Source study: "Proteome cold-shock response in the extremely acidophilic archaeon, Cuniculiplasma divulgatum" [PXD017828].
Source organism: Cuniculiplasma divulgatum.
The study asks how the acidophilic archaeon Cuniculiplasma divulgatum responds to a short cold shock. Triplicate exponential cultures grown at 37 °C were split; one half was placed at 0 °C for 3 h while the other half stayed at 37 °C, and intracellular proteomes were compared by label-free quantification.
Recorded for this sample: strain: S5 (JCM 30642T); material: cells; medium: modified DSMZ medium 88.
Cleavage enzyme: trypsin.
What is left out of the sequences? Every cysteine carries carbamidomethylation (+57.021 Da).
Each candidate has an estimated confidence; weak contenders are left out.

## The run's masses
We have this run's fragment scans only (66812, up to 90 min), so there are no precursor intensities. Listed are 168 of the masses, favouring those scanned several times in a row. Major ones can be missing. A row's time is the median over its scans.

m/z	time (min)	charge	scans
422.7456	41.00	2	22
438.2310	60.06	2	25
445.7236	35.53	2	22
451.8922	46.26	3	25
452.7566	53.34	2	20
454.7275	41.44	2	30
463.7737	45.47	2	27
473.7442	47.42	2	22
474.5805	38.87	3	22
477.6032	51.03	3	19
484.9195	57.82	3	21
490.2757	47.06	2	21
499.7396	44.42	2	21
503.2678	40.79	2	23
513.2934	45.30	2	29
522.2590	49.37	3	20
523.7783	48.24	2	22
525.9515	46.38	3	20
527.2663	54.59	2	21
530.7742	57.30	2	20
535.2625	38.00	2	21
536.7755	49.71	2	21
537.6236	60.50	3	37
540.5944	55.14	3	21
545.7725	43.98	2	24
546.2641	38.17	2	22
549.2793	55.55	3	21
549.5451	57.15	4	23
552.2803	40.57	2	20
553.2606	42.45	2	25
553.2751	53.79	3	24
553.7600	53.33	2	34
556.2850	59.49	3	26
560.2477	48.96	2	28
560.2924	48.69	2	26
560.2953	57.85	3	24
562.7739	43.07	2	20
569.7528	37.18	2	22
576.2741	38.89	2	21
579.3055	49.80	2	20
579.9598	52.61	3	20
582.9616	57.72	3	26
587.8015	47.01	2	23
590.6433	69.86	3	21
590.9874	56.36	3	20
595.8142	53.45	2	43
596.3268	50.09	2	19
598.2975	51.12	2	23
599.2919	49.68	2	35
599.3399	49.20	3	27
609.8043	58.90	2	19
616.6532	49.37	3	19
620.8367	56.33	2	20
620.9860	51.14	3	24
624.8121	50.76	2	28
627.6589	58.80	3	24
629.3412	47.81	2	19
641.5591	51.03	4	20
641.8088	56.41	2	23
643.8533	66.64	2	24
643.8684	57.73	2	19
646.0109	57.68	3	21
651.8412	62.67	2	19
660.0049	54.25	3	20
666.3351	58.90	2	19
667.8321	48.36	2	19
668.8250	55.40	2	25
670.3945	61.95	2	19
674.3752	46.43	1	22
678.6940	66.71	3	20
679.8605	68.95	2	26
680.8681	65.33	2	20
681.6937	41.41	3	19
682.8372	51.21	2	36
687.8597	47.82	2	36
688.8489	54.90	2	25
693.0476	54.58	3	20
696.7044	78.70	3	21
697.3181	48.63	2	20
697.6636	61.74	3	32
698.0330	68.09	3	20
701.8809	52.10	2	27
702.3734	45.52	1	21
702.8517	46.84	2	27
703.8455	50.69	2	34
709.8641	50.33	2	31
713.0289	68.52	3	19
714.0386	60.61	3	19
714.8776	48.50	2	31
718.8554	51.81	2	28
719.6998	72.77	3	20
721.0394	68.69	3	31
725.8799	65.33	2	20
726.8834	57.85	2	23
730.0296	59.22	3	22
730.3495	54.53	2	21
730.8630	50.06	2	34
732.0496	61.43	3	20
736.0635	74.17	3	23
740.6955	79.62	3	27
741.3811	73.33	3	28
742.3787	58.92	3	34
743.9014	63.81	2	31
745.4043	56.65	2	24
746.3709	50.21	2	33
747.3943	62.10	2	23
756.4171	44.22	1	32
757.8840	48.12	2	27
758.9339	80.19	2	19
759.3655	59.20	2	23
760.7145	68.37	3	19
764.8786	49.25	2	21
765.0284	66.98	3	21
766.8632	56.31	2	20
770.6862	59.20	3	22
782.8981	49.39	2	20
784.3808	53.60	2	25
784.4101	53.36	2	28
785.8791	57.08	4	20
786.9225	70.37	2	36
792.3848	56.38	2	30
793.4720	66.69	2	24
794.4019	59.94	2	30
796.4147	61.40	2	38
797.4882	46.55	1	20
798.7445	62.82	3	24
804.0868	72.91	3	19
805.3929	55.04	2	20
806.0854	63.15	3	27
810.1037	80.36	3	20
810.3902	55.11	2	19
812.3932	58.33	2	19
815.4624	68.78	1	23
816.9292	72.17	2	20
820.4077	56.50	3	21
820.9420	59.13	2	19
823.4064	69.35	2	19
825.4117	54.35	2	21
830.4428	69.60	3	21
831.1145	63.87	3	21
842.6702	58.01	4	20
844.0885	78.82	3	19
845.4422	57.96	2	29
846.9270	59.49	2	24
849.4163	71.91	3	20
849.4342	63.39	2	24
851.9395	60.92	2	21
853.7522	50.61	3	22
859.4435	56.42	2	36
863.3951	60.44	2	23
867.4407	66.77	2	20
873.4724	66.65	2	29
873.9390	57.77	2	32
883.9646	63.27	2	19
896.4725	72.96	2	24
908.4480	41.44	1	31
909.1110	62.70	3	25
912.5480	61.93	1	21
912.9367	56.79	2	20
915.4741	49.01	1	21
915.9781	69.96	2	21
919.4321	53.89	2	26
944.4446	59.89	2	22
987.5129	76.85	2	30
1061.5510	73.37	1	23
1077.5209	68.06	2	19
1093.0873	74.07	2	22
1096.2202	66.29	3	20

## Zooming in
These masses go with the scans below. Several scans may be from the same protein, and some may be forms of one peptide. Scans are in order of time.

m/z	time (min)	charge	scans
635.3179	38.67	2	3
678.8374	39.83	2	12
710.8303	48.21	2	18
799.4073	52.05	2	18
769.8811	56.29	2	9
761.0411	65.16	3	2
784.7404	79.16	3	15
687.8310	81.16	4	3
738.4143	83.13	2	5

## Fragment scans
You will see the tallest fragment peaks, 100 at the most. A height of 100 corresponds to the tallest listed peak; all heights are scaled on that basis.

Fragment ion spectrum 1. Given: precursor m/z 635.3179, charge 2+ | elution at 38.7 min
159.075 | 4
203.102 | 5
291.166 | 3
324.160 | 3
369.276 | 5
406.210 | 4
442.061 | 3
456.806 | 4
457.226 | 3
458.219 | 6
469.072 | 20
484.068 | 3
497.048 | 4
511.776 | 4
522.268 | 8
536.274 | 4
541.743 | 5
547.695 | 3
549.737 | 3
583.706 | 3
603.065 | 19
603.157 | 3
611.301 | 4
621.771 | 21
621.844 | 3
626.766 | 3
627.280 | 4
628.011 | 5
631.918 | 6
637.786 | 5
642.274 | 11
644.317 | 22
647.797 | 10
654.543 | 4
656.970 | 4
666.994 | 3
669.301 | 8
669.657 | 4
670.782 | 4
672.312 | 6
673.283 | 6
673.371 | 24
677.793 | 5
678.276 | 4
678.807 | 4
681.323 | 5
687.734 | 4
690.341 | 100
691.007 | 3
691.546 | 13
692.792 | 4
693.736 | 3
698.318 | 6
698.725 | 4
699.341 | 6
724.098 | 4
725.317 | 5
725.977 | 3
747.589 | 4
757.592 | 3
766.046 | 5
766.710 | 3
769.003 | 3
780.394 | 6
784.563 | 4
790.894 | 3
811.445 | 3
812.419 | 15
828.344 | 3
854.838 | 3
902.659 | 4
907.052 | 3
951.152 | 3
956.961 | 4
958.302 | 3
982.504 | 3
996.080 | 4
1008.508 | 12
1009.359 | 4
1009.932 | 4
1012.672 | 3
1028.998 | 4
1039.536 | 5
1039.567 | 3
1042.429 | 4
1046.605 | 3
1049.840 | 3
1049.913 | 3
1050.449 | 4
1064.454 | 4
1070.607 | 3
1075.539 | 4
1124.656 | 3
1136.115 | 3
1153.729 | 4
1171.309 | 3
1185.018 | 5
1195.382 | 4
Peak labels:
203.102	a2
291.166	y3
458.219	b4
536.274	y6
681.323	y7-H2O
699.341	y7
812.419	y8
1039.536	y10
Peptide: TEQVLYSGTSGK - highly likely, 90%
From: Vitamin B12-dependent ribonucleotide reductase (CPM_1941, A0A1N5WV52)

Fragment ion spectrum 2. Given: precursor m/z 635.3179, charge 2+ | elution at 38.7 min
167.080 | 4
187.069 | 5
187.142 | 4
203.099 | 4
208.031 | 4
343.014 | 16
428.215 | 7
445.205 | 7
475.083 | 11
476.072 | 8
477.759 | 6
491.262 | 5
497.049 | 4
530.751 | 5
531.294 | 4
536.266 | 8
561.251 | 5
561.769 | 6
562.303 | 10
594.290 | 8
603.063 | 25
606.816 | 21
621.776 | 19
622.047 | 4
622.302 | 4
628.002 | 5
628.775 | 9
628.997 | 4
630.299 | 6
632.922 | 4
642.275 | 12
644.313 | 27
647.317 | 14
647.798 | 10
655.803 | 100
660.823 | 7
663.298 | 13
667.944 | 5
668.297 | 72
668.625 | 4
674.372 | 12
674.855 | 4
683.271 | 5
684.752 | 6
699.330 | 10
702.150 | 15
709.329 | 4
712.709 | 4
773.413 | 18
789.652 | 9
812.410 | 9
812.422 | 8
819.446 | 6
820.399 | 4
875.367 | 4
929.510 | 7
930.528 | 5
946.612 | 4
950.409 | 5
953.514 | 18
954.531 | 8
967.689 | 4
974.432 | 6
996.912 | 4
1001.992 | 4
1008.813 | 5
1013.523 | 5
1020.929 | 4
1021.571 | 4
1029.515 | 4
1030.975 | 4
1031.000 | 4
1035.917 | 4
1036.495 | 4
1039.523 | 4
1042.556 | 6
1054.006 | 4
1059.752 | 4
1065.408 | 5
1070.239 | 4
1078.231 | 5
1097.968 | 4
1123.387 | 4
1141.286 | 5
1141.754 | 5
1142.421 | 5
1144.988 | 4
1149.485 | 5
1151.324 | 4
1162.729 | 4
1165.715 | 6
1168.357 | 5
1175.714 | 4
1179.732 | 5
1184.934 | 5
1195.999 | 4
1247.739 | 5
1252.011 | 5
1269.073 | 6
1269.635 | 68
Same precursor as scan 1 and at about the same time. The peaks in common include that scan's y6, y7, y8 and y10.
Peak labels:
203.099	a2
536.266	y6
699.330	y7
812.410	y8
1039.523	y10
1269.635	precursor
Peptide: TEQVLYSGTSGK - highly likely, 90%
From: Vitamin B12-dependent ribonucleotide reductase (CPM_1941, A0A1N5WV52)

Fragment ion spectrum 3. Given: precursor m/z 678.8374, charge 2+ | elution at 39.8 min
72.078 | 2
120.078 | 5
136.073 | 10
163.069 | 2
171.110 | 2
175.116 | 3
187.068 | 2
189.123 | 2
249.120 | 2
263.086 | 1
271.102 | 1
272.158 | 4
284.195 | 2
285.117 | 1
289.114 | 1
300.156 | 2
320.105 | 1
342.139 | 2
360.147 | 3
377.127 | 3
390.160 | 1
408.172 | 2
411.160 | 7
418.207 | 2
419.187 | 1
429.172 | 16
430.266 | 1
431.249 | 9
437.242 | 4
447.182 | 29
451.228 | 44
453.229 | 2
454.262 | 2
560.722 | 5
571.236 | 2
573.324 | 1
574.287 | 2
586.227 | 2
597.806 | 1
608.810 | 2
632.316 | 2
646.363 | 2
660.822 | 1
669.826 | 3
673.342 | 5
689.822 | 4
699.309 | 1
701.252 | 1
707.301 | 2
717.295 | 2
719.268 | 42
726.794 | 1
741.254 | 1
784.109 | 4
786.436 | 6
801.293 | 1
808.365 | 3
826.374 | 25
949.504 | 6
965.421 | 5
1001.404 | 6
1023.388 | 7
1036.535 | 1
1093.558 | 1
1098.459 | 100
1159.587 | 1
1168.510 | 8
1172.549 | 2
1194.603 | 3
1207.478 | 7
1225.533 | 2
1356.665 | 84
Peak labels:
163.069	y2
300.156	b3-NH3
390.160	y5-H2O
408.172	y5
571.236	y6
574.287	b5
597.806	b11^2
632.316	b12-H2O^2
669.826	precursor-H2O^2
673.342	b6
786.436	b7
949.504	b8
1036.535	b9
1093.558	b10
1194.603	b11
1356.665	precursor
Peptide: SKTEQVLYSGTSG - highly likely, 90%
From: Vitamin B12-dependent ribonucleotide reductase (CPM_1941, A0A1N5WV52)

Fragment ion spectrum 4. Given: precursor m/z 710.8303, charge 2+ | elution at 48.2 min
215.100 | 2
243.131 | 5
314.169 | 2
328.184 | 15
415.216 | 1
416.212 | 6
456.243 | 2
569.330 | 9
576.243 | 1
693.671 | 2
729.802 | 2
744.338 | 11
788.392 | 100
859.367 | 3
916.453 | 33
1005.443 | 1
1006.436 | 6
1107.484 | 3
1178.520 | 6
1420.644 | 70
Peak labels:
243.131	b2
314.169	b3
415.216	b4
416.212	y4
576.243	y5
744.338	y7
859.367	y8
1005.443	b9
1006.436	y9
1107.484	y10
1178.520	y11
1420.644	precursor
Peptide: LEATFDPACPDGK - highly likely, 90%
From: Vitamin B12-dependent ribonucleotide reductase (CPM_1941, A0A1N5WV52)

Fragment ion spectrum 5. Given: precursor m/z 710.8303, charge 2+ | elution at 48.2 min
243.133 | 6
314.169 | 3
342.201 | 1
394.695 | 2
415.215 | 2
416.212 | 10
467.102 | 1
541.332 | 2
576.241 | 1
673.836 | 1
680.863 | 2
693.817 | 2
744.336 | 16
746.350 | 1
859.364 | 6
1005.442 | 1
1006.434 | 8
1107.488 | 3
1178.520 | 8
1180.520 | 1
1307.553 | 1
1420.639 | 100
Same precursor as scan 4 and at about the same time. The peaks in common include scan 4's b9, y4, y5, y7, y8, y9, y10 and y11.
Peak labels:
243.133	b2
314.169	b3
415.215	b4
416.212	y4
576.241	y5
744.336	y7
859.364	y8
1005.442	b9
1006.434	y9
1107.488	y10
1178.520	y11
1307.553	y12
1420.639	precursor
Peptide: LEATFDPACPDGK - highly likely, 90%
From: Vitamin B12-dependent ribonucleotide reductase (CPM_1941, A0A1N5WV52)

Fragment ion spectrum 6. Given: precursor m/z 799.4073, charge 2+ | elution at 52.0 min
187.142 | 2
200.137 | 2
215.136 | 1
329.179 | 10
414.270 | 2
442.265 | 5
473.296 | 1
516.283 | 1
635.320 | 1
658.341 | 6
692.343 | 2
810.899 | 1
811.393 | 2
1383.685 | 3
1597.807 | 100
Peak labels:
187.142	a2
215.136	b2
329.179	b3
414.270	a4
442.265	b4
635.320	y12^2
658.341	y6
692.343	y13^2
1383.685	y13
1597.807	precursor
Peptide: TINLPNDATPEDIGK - highly likely, 90%
From: Vitamin B12-dependent ribonucleotide reductase (CPM_1941, A0A1N5WV52)

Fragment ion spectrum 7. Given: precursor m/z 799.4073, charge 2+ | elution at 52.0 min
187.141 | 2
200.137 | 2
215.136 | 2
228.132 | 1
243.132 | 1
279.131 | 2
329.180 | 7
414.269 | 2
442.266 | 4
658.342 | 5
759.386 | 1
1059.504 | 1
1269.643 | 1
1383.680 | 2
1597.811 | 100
The same precursor as scan 6 and at about the same time. The peaks in common include scan 6's b2, b3, b4, y6 and y13.
Peak labels:
187.141	a2
215.136	b2
329.180	b3
414.269	a4
442.266	b4
658.342	y6
759.386	y7
1059.504	y10
1269.643	y12
1383.680	y13
1597.811	precursor
Peptide: TINLPNDATPEDIGK - highly likely, 90%
From: Vitamin B12-dependent ribonucleotide reductase (CPM_1941, A0A1N5WV52)

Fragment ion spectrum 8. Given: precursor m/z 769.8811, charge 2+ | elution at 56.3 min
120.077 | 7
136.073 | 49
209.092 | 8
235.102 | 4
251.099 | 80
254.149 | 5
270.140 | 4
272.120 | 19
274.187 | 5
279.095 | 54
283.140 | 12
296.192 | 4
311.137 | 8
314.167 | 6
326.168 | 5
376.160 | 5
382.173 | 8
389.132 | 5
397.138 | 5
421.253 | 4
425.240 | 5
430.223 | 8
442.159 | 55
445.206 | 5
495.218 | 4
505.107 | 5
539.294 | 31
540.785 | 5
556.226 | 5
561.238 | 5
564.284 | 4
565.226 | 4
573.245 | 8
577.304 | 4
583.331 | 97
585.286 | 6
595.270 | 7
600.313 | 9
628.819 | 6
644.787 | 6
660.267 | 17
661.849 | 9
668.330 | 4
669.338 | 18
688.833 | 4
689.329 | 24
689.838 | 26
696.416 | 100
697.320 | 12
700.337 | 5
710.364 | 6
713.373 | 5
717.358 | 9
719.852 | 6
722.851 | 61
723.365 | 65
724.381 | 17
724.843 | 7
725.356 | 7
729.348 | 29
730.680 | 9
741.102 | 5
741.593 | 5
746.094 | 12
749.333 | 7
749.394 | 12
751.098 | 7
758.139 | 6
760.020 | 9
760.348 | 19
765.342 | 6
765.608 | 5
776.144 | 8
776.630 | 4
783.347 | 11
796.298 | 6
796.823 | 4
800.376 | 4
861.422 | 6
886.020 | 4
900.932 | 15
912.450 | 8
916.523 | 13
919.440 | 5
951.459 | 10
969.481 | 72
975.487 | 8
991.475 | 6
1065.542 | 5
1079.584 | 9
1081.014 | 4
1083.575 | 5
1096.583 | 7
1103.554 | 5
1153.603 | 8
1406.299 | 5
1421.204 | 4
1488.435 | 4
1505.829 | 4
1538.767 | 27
Peak labels: nothing assigned
Peptide: no peptide assigned

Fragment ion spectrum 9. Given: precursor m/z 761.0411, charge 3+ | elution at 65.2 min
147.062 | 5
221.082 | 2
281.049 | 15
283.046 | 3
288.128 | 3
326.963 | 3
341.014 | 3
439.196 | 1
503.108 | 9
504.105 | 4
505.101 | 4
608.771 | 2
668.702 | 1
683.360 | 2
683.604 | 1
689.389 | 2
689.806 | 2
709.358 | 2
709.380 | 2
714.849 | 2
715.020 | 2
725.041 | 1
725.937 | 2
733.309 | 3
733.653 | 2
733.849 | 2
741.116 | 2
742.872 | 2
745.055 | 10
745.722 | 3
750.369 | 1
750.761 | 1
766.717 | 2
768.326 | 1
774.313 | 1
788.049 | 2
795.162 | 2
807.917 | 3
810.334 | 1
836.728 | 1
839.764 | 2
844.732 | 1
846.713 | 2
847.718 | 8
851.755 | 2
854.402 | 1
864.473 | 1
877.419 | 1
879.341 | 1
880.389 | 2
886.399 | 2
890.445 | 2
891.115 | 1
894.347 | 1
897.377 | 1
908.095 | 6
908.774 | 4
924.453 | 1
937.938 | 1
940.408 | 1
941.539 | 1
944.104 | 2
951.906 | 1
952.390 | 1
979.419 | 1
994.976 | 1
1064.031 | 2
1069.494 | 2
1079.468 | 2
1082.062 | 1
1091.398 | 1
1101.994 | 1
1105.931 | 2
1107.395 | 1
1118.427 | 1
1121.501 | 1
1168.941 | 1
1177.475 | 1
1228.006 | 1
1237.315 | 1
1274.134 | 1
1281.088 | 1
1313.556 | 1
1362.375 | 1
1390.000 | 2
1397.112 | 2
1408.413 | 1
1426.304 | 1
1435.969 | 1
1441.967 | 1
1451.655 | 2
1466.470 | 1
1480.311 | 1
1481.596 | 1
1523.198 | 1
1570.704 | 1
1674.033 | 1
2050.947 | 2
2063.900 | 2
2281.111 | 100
Peak labels:
439.196	b4
608.771	b10^2
714.849	b12^2
750.369	y12-H2O^2
807.917	y13^2
994.976	b17-H2O^2
1079.468	b9
2281.111	precursor
Peptide: TAHEIDPEWHVLMQATFQK - highly likely, 90%
From: Vitamin B12-dependent ribonucleotide reductase (CPM_1941, A0A1N5WV52)

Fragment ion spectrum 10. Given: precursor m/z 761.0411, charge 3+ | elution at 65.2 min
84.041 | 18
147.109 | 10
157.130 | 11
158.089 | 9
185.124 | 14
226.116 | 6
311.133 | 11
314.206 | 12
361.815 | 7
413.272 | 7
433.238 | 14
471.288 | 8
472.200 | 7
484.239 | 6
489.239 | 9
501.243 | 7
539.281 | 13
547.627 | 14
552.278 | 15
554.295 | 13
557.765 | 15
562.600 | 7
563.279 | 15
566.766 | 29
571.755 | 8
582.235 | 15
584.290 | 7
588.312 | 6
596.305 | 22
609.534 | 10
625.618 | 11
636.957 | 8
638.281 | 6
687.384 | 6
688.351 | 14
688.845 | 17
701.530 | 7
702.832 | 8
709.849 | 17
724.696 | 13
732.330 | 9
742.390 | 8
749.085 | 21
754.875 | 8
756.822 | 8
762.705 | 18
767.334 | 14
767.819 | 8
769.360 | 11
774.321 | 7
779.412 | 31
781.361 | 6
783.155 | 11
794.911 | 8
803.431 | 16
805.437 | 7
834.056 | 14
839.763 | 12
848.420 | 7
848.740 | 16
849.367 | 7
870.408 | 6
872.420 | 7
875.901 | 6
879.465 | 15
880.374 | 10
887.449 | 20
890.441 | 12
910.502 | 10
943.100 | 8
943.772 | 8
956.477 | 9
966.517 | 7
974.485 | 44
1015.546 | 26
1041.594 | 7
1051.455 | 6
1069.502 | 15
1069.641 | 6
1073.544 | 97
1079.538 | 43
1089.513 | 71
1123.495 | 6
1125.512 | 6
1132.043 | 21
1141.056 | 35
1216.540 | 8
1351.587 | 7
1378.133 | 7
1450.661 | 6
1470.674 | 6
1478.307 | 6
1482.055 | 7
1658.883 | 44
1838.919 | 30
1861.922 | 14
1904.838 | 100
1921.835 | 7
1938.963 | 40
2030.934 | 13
Peak labels:
552.278	b5
966.517	y8
1141.056	precursor^2
1216.540	b10
Peptide: TAHEIDPEWHVLMQATFQK - about even, 60%
From: Vitamin B12-dependent ribonucleotide reductase (CPM_1941, A0A1N5WV52), if the peptide is right

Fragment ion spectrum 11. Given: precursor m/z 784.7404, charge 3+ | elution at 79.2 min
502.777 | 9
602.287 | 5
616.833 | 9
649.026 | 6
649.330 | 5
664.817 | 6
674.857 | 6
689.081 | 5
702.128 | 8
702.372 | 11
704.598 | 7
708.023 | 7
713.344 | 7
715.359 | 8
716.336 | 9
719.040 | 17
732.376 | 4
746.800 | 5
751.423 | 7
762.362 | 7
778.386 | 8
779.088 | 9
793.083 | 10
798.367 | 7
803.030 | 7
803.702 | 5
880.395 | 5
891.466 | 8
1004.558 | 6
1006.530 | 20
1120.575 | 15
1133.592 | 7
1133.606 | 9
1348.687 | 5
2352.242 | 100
Peak labels:
502.777	b9^2
616.833	b11^2
649.330	b6
674.857	y11^2
778.386	b7
891.466	b8
1004.558	b9
1006.530	y8
1120.575	y9
1133.592	b10
1348.687	y11
2352.242	precursor
Peptide: HVLNGQELIEVNPLFEEIMK - highly likely, 90%
From: Vitamin B12-dependent ribonucleotide reductase (CPM_1941, A0A1N5WV52)

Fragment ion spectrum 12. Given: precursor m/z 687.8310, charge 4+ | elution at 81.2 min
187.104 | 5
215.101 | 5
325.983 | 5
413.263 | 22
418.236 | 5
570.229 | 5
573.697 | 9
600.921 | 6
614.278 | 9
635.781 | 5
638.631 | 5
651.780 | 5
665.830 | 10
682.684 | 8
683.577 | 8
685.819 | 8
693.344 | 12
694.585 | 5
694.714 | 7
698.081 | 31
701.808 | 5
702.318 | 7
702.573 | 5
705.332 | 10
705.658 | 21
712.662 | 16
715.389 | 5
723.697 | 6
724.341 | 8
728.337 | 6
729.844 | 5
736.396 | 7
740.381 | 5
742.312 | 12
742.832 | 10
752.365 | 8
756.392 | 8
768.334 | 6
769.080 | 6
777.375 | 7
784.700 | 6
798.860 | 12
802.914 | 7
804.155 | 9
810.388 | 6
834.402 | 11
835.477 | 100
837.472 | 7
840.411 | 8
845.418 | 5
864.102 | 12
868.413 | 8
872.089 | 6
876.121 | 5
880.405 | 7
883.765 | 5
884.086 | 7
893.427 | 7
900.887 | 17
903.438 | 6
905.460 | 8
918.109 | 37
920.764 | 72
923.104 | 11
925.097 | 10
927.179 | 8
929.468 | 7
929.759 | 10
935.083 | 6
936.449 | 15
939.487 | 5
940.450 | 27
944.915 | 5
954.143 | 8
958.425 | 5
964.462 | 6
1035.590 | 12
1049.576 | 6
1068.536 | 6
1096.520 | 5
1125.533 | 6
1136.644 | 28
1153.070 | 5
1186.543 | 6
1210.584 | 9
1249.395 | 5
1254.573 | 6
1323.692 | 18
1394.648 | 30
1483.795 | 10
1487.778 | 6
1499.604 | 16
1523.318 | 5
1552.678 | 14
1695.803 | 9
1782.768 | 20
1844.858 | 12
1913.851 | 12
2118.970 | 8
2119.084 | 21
Peak labels: nothing assigned
Peptide: unassigned

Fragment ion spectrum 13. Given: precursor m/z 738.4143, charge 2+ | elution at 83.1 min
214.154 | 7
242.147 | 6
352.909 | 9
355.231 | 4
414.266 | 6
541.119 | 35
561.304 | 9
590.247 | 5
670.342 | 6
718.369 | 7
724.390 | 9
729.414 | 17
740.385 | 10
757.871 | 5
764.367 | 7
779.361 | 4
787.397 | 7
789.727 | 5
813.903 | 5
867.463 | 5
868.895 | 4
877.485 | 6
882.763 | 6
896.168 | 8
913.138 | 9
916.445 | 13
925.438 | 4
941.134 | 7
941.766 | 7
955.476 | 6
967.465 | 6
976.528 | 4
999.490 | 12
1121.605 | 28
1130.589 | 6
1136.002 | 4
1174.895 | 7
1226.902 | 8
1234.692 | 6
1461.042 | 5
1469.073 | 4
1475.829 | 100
Peak labels:
214.154	a2
242.147	b2
355.231	b3
561.304	y9^2
729.414	precursor-H2O^2
877.485	y7
1121.605	y9
1234.692	y10
1475.829	precursor
Peptide: QILPFLDFDVIR - highly likely, 90%
From: LD-carboxypeptidase (CSP5_1684, A0A1N5W6B6)

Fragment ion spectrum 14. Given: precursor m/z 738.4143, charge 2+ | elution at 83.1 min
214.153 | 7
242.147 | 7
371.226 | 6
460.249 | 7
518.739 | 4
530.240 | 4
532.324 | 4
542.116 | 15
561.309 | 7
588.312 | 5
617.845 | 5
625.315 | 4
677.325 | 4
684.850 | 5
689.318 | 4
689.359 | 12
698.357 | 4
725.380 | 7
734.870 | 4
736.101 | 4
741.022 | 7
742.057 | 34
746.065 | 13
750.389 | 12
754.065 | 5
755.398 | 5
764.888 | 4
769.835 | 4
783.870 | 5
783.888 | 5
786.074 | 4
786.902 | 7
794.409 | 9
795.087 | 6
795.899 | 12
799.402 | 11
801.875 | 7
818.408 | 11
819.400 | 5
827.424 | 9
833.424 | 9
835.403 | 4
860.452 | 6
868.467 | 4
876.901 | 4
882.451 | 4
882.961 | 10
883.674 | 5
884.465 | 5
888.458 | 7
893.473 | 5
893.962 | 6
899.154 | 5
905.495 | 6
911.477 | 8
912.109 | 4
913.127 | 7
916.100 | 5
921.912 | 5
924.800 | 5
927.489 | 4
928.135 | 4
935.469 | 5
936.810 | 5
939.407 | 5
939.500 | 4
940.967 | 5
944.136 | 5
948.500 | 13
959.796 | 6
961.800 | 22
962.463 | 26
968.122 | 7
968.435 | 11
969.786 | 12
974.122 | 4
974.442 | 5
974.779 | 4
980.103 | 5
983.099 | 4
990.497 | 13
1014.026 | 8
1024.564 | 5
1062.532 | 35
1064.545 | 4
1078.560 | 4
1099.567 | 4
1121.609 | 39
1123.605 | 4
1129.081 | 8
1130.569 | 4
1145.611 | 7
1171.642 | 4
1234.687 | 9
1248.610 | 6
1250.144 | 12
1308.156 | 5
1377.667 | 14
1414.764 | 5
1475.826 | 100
The same precursor as scan 13 and at about the same time. Shared peaks include scan 13's b2, y9, y9^2 and y10.
Peak labels:
214.153	a2
242.147	b2
561.309	y9^2
617.845	y10^2
860.452	y7-NH3
1024.564	y8
1121.609	y9
1234.687	y10
1475.826	precursor
Peptide: QILPFLDFDVIR - highly likely, 90%
From: LD-carboxypeptidase (CSP5_1684, A0A1N5W6B6)

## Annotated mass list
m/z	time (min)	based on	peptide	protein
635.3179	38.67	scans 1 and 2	TEQVLYSGTSGK	Vitamin B12-dependent ribonucleotide reductase (A0A1N5WV52)
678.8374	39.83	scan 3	SKTEQVLYSGTSG	Vitamin B12-dependent ribonucleotide reductase (A0A1N5WV52)
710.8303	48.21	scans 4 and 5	LEATFDPACPDGK	Vitamin B12-dependent ribonucleotide reductase (A0A1N5WV52)
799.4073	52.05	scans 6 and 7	TINLPNDATPEDIGK	Vitamin B12-dependent ribonucleotide reductase (A0A1N5WV52)
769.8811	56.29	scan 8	no label	-
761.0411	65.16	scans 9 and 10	TAHEIDPEWHVLMQATFQK	Vitamin B12-dependent ribonucleotide reductase (A0A1N5WV52)
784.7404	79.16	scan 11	HVLNGQELIEVNPLFEEIMK	Vitamin B12-dependent ribonucleotide reductase (A0A1N5WV52)
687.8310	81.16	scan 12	no label	-
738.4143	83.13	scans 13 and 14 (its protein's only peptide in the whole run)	QILPFLDFDVIR	LD-carboxypeptidase (A0A1N5W6B6) (rests on one peptide)

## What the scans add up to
- Scans 1, 2, 3, 4, 5, 6, 7, 9 and 11: 6 peptides of Vitamin B12-dependent ribonucleotide reductase (CPM_1941, A0A1N5WV52). These scans cover residues 605-624, 658-676, 685-699, 719-732 and 768-780 of its 783 residues. Scan 10 may belong here too.